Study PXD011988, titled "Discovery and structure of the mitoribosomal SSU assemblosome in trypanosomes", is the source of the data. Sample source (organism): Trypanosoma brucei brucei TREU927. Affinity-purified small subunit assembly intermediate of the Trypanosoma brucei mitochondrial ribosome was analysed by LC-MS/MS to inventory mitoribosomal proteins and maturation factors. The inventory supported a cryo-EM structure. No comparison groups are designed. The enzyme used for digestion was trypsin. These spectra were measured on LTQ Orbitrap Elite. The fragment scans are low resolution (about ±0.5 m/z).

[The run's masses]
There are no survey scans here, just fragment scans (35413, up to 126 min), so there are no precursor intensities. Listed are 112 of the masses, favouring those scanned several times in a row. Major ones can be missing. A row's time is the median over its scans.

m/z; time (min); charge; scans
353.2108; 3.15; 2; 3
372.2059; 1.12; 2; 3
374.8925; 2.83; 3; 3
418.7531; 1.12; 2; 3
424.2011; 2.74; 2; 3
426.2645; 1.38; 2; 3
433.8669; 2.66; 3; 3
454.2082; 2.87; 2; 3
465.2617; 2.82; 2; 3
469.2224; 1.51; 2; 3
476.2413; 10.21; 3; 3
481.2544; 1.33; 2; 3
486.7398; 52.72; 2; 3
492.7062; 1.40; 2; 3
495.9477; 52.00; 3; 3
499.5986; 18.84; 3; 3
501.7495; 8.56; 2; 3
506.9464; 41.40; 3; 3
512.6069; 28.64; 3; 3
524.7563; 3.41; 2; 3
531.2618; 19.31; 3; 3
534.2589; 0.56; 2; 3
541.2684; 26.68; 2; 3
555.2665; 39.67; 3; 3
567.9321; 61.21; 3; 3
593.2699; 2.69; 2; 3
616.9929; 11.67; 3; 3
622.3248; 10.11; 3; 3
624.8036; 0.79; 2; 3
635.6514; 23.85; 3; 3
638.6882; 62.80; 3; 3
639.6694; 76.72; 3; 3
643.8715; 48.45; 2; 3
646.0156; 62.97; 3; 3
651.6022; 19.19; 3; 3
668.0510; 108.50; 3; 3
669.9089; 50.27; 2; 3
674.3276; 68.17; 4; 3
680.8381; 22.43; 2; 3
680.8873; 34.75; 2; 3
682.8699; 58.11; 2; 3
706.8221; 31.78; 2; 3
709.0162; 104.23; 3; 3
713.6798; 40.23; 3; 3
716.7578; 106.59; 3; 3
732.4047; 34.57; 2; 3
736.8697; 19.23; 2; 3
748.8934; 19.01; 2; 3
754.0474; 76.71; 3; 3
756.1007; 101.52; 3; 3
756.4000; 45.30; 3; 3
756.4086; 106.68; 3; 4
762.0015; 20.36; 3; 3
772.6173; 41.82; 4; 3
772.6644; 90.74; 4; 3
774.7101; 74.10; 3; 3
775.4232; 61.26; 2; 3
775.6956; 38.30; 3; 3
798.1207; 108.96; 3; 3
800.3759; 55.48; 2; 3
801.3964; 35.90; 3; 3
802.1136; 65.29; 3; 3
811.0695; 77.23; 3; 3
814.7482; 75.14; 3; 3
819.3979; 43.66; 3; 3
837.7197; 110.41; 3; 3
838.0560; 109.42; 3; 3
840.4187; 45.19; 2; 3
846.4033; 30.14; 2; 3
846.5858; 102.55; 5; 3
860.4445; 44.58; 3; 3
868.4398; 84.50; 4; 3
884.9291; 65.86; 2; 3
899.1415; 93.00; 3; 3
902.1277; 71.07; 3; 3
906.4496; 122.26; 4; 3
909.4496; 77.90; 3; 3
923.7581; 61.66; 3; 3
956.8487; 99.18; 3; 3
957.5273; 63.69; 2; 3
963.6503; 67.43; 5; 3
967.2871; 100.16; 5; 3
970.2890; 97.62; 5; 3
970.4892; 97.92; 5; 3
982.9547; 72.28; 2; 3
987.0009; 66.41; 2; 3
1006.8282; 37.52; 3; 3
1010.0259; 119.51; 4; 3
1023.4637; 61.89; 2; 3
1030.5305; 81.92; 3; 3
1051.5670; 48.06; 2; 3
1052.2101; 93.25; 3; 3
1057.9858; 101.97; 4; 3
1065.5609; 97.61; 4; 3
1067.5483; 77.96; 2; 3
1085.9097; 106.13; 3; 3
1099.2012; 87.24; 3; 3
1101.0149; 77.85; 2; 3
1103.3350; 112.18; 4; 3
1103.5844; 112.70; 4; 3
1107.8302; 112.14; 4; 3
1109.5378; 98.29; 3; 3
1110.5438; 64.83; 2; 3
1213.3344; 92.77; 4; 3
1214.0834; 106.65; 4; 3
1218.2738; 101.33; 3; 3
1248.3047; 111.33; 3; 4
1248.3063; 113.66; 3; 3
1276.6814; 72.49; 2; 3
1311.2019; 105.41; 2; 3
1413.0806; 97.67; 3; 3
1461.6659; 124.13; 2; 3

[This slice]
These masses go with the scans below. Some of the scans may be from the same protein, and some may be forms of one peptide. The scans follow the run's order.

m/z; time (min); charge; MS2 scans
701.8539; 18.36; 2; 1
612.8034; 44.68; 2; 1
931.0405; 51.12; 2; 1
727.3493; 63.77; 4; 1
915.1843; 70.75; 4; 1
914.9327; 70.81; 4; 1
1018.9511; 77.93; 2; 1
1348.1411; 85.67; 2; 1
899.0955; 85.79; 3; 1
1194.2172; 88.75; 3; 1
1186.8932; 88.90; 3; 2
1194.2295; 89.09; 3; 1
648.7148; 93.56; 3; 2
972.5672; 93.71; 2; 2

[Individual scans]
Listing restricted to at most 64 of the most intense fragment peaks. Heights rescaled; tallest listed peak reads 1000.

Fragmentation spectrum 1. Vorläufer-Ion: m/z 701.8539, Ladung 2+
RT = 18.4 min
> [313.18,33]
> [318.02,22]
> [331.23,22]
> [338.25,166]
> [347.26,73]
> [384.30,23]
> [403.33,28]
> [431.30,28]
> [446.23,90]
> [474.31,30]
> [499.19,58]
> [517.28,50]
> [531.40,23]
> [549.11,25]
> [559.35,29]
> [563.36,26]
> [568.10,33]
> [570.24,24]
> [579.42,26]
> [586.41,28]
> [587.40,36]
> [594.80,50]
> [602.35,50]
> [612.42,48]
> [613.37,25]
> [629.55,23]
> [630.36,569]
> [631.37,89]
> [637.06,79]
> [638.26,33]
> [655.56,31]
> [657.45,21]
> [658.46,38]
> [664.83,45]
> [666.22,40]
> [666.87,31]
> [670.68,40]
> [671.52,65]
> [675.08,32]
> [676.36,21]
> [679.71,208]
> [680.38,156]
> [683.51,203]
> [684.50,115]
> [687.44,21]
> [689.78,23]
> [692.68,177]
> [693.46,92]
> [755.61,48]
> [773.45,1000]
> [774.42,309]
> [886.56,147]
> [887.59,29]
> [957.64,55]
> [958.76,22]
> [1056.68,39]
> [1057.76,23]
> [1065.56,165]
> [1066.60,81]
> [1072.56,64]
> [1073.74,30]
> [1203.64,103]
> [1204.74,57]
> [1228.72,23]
Suggested sequence: AKMDAIPITDGDR (99%)
Peak assignments: {"313.18": "b3-H2O", "331.23": "b3", "347.26": "y3", "446.23": "b4", "517.28": "b5", "563.36": "y5", "612.42": "b6-H2O", "630.36": "b6", "631.37": "b6 iso1", "658.46": "y6-H2O", "676.36": "y6", "692.68": "prec-H2O^2", "773.45": "y7", "774.42": "y7 iso1", "886.56": "y8", "887.59": "y8 iso1", "957.64": "y9", "958.76": "y9 iso1", "1056.68": "b10", "1057.76": "b10 iso1", "1072.56": "y10", "1073.74": "y10 iso1", "1203.64": "y11", "1204.74": "y11 iso1", "1228.72": "b12"}

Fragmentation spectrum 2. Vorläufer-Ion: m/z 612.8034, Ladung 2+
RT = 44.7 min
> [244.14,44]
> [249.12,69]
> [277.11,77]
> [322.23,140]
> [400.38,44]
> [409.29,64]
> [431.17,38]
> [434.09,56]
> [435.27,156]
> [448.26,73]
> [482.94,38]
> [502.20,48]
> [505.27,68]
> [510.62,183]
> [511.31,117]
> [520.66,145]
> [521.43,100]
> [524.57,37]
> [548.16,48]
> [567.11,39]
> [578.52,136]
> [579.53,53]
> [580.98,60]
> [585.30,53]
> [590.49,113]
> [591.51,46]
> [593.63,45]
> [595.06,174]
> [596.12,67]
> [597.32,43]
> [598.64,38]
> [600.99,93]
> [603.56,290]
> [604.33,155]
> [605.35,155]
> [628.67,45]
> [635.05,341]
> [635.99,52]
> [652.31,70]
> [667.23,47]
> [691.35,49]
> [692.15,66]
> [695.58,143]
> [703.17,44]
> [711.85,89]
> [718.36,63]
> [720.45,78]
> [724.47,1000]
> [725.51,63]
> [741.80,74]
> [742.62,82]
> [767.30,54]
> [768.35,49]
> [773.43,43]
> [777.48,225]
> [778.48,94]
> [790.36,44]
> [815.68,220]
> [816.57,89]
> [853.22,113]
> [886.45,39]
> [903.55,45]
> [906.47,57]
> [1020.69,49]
Suggested sequence: GFNEGN(deam)GLLFR (99%)
Peak assignments: {"322.23": "y2", "431.17": "b4-NH3", "435.27": "y3", "448.26": "b4", "505.27": "b5", "605.35": "y5", "720.45": "y6", "773.43": "b8-NH3", "777.48": "y7", "778.48": "y7 iso1", "790.36": "b8", "886.45": "b9-NH3", "903.55": "b9", "906.47": "y8", "1020.69": "y9"}

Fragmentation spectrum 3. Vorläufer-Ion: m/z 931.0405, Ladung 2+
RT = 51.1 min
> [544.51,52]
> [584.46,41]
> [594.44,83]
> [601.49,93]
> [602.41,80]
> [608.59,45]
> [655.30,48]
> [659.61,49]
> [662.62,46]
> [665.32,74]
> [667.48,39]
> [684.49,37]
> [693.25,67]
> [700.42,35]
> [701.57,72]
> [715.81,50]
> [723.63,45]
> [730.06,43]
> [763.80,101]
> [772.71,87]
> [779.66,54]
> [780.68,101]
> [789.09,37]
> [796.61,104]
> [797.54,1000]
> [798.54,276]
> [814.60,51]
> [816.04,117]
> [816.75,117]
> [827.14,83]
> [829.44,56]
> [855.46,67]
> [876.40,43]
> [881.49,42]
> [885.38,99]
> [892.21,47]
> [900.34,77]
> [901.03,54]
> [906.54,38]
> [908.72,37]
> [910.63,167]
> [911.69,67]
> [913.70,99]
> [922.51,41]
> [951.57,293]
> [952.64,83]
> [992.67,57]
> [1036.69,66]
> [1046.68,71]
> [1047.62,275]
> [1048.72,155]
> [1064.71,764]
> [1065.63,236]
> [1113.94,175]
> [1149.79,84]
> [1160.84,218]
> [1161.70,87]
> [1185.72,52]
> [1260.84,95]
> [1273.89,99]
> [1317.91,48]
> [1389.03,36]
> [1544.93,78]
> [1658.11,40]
Suggested sequence: VMATGQLLHIPVGAGVLGK (99%)
Peak assignments: {"544.51": "y6", "584.46": "y7-NH3", "601.49": "y7", "684.49": "b7-NH3", "700.42": "y8", "730.06": "y15^2", "780.68": "y16^2", "796.61": "b8-H2O", "797.54": "y9", "798.54": "y9 iso1", "814.60": "b8", "816.04": "y17^2", "881.49": "y18^2", "910.63": "y10", "911.69": "y10 iso1", "951.57": "b9", "952.64": "b9 iso1", "1036.69": "a10", "1046.68": "b10-H2O", "1047.62": "y11 or b10-NH3", "1064.71": "b10", "1065.63": "b10 iso1", "1160.84": "y12", "1260.84": "b12", "1273.89": "y13", "1317.91": "b13", "1544.93": "b16", "1658.11": "b17"}

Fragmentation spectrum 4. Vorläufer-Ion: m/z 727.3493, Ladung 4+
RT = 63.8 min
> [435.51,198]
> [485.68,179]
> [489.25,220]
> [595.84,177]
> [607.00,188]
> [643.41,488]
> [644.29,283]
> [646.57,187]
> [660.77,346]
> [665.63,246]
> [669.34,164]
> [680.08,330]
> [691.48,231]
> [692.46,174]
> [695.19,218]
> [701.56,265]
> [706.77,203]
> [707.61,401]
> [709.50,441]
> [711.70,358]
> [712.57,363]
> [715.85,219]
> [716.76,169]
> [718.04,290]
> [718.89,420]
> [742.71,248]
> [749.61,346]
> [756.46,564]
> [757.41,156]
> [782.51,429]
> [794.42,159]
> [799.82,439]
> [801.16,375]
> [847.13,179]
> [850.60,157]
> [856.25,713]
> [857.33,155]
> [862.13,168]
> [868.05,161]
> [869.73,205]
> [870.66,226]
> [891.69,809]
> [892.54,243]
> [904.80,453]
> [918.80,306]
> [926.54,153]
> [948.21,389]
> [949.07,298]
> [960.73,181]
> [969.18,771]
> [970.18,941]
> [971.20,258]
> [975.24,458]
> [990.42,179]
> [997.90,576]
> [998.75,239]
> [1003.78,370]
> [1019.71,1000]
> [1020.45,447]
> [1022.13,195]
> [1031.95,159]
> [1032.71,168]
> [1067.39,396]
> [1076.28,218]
Suggested sequence: RGQFPGLLTEDEFLLMC(cam)EESEHIR (90%)
Peak assignments: {"435.51": "b8^2", "489.25": "b4", "595.84": "y9^2", "643.41": "b6", "646.57": "y15^3", "756.46": "b7", "757.41": "b7 iso1", "782.51": "y12^2", "847.13": "y13^2", "869.73": "b8", "904.80": "y14^2", "969.18": "y15^2", "1019.71": "y16^2", "1076.28": "y17^2"}

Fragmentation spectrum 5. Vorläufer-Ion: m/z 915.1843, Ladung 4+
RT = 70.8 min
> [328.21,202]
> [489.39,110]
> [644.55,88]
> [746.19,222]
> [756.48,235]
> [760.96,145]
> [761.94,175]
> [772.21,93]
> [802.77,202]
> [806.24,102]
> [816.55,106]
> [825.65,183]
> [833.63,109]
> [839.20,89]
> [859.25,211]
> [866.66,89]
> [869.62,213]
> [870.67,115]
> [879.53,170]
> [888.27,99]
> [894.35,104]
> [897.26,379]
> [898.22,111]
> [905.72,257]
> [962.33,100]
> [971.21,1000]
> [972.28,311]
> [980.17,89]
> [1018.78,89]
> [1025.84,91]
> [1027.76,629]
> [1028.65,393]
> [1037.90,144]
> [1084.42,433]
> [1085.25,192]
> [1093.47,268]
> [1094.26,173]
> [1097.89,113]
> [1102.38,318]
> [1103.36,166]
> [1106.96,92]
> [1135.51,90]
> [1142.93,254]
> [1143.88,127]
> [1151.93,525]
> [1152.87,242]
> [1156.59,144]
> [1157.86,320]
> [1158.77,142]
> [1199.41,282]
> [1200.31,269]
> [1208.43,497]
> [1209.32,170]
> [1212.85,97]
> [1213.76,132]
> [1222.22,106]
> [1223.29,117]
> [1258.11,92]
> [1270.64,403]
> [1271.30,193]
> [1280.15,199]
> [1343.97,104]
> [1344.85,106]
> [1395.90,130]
Suggested sequence: RGQFPGLLTEDEFLLMC(cam)EESEHIRDAYAMAK picked at isotope +1 (90%)
Peak assignments: {"489.39": "b4", "746.19": "b13^2", "756.48": "b7", "760.96": "y13^2", "772.21": "y19^3", "825.65": "y14^2", "859.25": "b15^2", "869.62": "b8", "870.67": "b8 iso1", "971.21": "y16^2", "1027.76": "y17^2", "1084.42": "y18^2", "1157.86": "y19^2", "1222.22": "y20^2", "1270.64": "y21-H2O^2"}

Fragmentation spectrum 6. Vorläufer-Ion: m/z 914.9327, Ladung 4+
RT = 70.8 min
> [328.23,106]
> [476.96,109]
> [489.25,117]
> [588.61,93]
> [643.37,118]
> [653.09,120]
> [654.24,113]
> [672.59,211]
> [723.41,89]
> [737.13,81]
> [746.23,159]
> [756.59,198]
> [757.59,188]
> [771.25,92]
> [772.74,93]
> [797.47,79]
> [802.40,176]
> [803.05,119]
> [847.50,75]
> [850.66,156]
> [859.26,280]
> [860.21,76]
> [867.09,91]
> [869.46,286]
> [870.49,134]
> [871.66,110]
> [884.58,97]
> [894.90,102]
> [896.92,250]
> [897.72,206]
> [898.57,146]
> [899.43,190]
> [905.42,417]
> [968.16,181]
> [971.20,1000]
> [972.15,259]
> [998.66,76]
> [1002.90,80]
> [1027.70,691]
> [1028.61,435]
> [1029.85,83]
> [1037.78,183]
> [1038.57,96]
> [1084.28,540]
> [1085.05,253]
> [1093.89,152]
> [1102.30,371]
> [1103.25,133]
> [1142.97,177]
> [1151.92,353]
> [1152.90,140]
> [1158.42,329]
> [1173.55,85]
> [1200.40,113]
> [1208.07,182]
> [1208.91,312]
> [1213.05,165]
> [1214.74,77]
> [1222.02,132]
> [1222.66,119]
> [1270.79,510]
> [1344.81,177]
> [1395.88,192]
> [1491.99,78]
Compared with scan 4, the neutral mass is about 750.33 Da heavier. Recurring here: that scan's b4, b6, b7 and b8. Moved by the same mass, divided by the ion's charge: scan 4's y9^2 to 971.20 (y16^2 here), y13^2 to 1222.02 (y20^2 here).
Suggested sequence: RGQFPGLLTEDEFLLMC(cam)EESEHIRDAYAMAK (99%)
Peak assignments: {"489.25": "b4", "643.37": "b6", "653.09": "y11^2", "672.59": "b12^2", "756.59": "b7", "802.40": "b14^2", "847.50": "y21-H2O^3", "859.26": "b15^2", "869.46": "b8", "870.49": "b8 iso1", "905.42": "y15^2", "968.16": "y24^3", "971.20": "y16^2", "1027.70": "y17^2", "1084.28": "y18^2", "1214.74": "b11", "1222.02": "y20^2", "1270.79": "y21-H2O^2"}

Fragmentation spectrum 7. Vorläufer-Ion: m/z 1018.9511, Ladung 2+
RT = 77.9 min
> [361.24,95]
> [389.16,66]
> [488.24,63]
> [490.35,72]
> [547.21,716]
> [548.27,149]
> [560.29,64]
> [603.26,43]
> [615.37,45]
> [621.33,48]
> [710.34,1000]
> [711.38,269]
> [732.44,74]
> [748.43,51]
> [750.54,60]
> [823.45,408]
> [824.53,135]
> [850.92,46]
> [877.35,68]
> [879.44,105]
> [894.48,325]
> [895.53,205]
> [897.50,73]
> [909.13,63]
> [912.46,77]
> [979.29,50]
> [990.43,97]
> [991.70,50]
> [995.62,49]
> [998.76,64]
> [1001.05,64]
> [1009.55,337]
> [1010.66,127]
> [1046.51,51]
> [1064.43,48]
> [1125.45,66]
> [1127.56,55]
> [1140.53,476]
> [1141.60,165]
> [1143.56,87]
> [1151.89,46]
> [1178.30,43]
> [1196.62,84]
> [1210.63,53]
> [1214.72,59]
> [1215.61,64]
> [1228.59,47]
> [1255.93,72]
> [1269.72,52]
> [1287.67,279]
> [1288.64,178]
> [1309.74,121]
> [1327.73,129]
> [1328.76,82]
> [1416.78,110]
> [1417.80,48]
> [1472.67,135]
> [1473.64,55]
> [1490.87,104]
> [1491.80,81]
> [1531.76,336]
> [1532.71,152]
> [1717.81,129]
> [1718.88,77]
Suggested sequence: GYVSVDEFMDALYGEEGR (99%)
Peak assignments: {"361.24": "y3", "389.16": "b4-H2O", "488.24": "b5-H2O", "490.35": "y4", "547.21": "y5", "548.27": "y5 iso1", "603.26": "b6-H2O", "621.33": "b6", "710.34": "y6", "711.38": "y6 iso1", "732.44": "b7-H2O", "750.54": "b7", "823.45": "y7", "824.53": "y7 iso1", "879.44": "b8-H2O", "894.48": "y8", "895.53": "y8 iso1", "897.50": "b8", "909.13": "y16^2", "990.43": "y17^2", "1009.55": "y9", "1010.66": "y9 iso1", "1125.45": "b10-H2O", "1140.53": "y10", "1141.60": "y10 iso1", "1143.56": "b10", "1196.62": "b11-H2O", "1214.72": "b11", "1269.72": "y11-H2O", "1287.67": "y11", "1288.64": "y11 iso1", "1309.74": "b12-H2O", "1327.73": "b12", "1328.76": "b12 iso1", "1416.78": "y12", "1417.80": "y12 iso1", "1472.67": "b13-H2O", "1473.64": "b13-H2O iso1", "1490.87": "b13", "1491.80": "b13 iso1", "1531.76": "y13", "1532.71": "y13 iso1", "1717.81": "y15", "1718.88": "y15 iso1"}

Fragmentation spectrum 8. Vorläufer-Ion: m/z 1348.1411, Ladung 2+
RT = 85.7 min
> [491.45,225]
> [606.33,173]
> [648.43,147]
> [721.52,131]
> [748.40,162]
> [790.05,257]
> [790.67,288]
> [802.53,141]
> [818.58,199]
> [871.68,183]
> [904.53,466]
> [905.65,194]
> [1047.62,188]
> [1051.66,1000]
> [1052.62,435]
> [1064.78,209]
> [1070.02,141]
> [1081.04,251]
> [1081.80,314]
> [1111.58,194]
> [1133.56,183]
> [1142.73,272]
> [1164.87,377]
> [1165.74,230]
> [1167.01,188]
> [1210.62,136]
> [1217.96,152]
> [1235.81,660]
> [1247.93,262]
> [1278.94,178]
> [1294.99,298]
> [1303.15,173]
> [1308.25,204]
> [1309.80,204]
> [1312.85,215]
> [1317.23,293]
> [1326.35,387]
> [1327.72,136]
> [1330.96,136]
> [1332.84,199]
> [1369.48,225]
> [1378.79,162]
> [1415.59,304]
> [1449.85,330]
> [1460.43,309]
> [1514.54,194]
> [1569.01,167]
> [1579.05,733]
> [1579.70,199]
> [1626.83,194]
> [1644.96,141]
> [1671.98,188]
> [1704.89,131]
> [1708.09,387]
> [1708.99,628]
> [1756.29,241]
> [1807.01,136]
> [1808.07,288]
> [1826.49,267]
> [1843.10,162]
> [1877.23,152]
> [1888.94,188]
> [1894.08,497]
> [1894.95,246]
Suggested sequence: VGSTQDTLSVEEVDALFNALDSDNR (99%)
Peak assignments: {"491.45": "y4", "606.33": "y5", "790.05": "y14^2", "790.67": "y7", "802.53": "b8", "871.68": "b9-H2O", "904.53": "y8", "905.65": "y8 iso1", "1051.66": "y9", "1052.62": "y9 iso1", "1164.87": "y10", "1165.74": "y10 iso1", "1235.81": "y11", "1327.72": "b13-H2O", "1332.84": "y12-H2O", "1449.85": "y13", "1579.05": "y14", "1626.83": "b16-H2O", "1644.96": "b16", "1708.09": "y15", "1807.01": "y16", "1888.94": "b18-NH3", "1894.08": "y17", "1894.95": "y17 iso1"}

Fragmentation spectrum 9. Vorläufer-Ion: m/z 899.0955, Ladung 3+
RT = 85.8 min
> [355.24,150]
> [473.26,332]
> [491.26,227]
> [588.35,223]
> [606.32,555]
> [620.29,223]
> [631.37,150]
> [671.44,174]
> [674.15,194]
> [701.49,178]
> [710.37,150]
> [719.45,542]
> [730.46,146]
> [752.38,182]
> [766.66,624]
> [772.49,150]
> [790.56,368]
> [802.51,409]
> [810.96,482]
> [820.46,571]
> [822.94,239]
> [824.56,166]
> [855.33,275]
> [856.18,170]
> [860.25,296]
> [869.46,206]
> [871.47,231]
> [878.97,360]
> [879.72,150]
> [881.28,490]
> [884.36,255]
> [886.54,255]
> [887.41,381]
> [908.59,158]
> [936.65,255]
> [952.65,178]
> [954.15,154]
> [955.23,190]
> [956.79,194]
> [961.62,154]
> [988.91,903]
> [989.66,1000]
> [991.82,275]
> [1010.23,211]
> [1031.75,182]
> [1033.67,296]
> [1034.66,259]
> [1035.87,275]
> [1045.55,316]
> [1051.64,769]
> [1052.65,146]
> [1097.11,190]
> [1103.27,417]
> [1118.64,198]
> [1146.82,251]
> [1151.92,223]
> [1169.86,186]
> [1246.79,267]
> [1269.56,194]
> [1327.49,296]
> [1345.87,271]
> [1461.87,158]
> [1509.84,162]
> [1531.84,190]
The same neutral mass as scan 8, in a different charge state and at about the same time. The peaks in common include scan 8's b8, y4, y5, y7 and y9.
Suggested sequence: VGSTQDTLSVEEVDALFNALDSDNR (99%)
Peak assignments: {"473.26": "b5", "491.26": "y4", "588.35": "b6 or y5-H2O", "606.32": "y5", "671.44": "b7-H2O", "701.49": "y6-H2O", "719.45": "y6", "766.66": "b15^2", "772.49": "y7-H2O", "790.56": "y7", "802.51": "b8", "822.94": "b16^2", "871.47": "b9-H2O", "886.54": "y8-H2O", "988.91": "b19^2 or b10", "1033.67": "y9-H2O", "1045.55": "b20^2", "1051.64": "y9", "1052.65": "y9 iso1", "1103.27": "b21^2", "1146.82": "b22^2 or y10-H2O", "1246.79": "b12", "1345.87": "b13", "1531.84": "b15"}

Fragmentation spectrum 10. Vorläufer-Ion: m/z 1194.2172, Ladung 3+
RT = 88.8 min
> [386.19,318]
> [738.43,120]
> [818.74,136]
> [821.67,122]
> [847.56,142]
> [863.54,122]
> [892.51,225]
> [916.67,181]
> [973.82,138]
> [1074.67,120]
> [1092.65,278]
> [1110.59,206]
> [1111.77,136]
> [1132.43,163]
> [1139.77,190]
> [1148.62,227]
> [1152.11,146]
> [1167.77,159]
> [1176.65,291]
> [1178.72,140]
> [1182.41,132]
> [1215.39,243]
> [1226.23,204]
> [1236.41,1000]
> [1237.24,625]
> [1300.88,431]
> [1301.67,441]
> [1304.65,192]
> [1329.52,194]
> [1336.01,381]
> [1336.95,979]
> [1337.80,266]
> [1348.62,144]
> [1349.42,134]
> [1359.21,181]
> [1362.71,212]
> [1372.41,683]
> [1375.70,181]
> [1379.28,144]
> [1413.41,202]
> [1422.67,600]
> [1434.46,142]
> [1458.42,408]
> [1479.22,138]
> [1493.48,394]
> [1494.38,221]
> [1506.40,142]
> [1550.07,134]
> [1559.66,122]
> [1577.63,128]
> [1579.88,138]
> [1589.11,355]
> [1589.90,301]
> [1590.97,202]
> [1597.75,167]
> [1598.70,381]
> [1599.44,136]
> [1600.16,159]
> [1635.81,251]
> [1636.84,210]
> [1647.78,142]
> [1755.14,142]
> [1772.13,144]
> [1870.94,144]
Suggested sequence: no reliable match

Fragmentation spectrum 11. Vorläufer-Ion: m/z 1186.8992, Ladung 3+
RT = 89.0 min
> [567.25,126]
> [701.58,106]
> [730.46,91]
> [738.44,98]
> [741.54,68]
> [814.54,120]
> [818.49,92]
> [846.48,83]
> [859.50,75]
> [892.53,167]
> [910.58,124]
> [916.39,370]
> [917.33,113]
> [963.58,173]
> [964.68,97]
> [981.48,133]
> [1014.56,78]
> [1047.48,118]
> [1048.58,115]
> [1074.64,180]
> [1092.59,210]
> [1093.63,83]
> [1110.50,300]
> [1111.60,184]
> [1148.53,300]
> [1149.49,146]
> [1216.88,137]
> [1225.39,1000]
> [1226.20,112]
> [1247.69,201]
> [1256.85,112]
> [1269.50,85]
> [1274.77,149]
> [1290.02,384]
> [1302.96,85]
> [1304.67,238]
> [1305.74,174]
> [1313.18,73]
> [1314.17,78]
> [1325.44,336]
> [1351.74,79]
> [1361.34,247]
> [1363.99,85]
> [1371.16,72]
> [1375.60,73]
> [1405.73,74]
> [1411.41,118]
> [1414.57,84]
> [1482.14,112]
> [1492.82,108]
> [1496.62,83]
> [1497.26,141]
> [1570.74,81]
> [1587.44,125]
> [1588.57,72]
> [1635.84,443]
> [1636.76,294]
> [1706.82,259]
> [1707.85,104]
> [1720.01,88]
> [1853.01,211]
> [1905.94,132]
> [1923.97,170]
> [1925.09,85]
Suggested sequence: YTTVMAATAAEPAGLQYLAPYAGVTMGEYFMNR (99%)
Peak assignments: {"567.25": "y4", "730.46": "y5", "738.44": "b7", "818.49": "y14^2", "859.50": "y6", "892.53": "b9-H2O", "910.58": "b9 or y16^2", "916.39": "y7", "917.33": "y7 iso1", "963.58": "b10-H2O", "964.68": "b10-H2O iso1", "981.48": "b10", "1047.48": "y8", "1092.59": "b21^2 or b11-H2O", "1110.50": "b11", "1111.60": "b11 iso1", "1148.53": "y9", "1149.49": "y9 iso1", "1225.39": "y22^2", "1247.69": "y10", "1256.85": "b25^2", "1290.02": "y23^2", "1304.67": "y11", "1305.74": "y11 iso1", "1313.18": "b26-H2O^2", "1325.44": "y24^2", "1351.74": "y25-H2O^2", "1375.60": "y12", "1411.41": "y26^2", "1482.14": "y28^2", "1496.62": "b29^2", "1570.74": "b30^2", "1635.84": "y14 or b31^2", "1706.82": "y15", "1707.85": "y15 iso1", "1853.01": "b18", "1905.94": "b19-H2O", "1923.97": "b19", "1925.09": "b19 iso1"}

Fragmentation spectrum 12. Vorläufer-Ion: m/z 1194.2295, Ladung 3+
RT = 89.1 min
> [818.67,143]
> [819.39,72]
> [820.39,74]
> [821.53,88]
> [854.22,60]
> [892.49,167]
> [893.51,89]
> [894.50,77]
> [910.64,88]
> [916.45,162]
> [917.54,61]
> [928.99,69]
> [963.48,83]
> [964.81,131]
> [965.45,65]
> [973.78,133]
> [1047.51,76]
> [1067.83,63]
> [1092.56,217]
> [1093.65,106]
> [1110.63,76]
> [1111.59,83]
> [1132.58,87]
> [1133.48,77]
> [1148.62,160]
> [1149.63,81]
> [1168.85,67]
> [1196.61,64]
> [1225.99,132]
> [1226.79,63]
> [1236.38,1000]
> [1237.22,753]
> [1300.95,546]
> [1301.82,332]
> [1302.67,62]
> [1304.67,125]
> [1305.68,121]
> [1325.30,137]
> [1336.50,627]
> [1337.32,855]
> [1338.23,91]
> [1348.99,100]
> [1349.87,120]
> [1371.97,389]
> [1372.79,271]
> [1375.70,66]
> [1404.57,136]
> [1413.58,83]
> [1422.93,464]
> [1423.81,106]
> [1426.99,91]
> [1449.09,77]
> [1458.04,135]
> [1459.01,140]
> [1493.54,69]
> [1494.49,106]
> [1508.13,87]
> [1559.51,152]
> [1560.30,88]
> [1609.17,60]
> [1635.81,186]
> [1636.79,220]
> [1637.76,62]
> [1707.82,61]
Suggested sequence: not identified

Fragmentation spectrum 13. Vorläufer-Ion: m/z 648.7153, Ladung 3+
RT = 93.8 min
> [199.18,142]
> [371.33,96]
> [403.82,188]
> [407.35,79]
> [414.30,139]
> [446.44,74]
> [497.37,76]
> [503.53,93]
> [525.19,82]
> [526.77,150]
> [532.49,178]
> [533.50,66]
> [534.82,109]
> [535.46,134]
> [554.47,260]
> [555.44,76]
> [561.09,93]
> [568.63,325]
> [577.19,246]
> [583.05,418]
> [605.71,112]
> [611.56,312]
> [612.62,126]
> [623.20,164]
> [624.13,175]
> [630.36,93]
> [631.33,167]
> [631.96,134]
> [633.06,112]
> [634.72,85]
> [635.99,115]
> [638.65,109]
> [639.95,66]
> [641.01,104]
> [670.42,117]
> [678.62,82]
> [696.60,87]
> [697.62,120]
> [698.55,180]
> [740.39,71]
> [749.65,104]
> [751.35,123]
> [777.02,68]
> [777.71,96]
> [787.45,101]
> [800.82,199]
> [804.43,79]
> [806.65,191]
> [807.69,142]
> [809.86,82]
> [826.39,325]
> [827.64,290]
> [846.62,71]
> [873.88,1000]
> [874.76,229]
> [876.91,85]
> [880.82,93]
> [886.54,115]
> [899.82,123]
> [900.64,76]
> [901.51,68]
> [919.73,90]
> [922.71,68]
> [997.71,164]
Suggested sequence: VVPPSIALVAGLESGFLFK (90%)
Peak assignments: {"407.35": "y3", "554.47": "y4", "555.44": "y4 iso1", "611.56": "y5", "612.62": "y5 iso1", "624.13": "b13^2", "641.01": "y12^2", "698.55": "y6", "749.65": "a8", "777.71": "b8", "826.39": "b17^2", "827.64": "y7", "873.88": "y17^2", "899.82": "b18^2", "922.71": "y8-H2O", "997.71": "y9"}

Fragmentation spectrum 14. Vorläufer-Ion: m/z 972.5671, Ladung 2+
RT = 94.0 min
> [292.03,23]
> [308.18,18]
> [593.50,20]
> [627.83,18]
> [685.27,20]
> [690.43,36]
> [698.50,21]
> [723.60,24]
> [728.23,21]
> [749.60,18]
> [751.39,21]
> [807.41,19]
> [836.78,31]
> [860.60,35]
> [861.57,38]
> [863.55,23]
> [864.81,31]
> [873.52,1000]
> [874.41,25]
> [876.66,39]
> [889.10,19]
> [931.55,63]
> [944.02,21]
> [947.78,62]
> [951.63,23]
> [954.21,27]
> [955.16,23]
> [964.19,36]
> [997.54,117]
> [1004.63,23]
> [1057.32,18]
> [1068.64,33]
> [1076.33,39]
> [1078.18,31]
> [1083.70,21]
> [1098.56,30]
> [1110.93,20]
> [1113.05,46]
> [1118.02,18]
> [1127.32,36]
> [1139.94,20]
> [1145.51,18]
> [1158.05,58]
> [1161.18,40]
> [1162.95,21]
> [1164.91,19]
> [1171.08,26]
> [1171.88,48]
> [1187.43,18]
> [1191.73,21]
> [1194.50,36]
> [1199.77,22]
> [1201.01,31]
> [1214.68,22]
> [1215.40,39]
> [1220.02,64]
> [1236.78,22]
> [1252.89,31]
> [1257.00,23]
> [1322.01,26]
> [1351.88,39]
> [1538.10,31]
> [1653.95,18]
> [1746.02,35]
The same neutral mass as scan 13, at another charge and at about the same time. The peaks in common include that scan's y6, y9 and y17^2.
Suggested sequence: VVPPSIALVAGLESGFLFK (90%)
Peak assignments: {"698.50": "y6", "873.52": "y17^2", "876.66": "b9", "947.78": "b10", "997.54": "y9", "1004.63": "b11", "1068.64": "y10", "1351.88": "y13", "1538.10": "b16", "1746.02": "y17"}

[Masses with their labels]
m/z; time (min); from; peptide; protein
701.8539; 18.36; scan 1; AKMDAIPITDGDR; Calpain-like protein, putative (Q4GYZ5)
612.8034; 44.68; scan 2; GFNEGN(deam)GLLFR; Calpain-like protein, putative (Q4GYZ5)
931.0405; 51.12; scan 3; VMATGQLLHIPVGAGVLGK; Tb427.07.7420
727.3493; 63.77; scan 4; RGQFPGLLTEDEFLLMC(cam)EESEHIR; Tb07.28B13.630
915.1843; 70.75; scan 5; RGQFPGLLTEDEFLLMC(cam)EESEHIRDAYAMAK picked at isotope +1; Tb07.28B13.630
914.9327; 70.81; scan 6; RGQFPGLLTEDEFLLMC(cam)EESEHIRDAYAMAK; Tb07.28B13.630
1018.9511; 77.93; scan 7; GYVSVDEFMDALYGEEGR; Tb07.28B13.630
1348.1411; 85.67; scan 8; VGSTQDTLSVEEVDALFNALDSDNR; Tb07.28B13.630
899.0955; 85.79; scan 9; VGSTQDTLSVEEVDALFNALDSDNR; Tb07.28B13.630
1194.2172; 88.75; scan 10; not assigned; -
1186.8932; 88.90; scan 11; YTTVMAATAAEPAGLQYLAPYAGVTMGEYFMNR; Tb427.07.7420
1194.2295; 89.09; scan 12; not assigned; -
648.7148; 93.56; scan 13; VVPPSIALVAGLESGFLFK; Tb07.28B13.630
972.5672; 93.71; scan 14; VVPPSIALVAGLESGFLFK; Tb07.28B13.630

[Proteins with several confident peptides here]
- Scans 1 and 2: 2 peptides of Calpain-like protein, putative (TB927.1.2260, Q4GYZ5). These scans cover residues 27-37 and 109-121 of its 129 residues.
- Scans 3 and 11: 2 peptides of ATP synthase subunit alpha, mitochondrial (Tb427.07.7420, Q9GS23). These scans cover residues 120-138 and 265-297 of its 584 residues.
- Scans 4, 5, 6, 7, 8, 9, 13 and 14: 5 peptides of I/6 autoantigen (Tb07.28B13.630, Q57WF9). These scans cover residues 22-40, 50-80 and 103-145 of its 246 residues.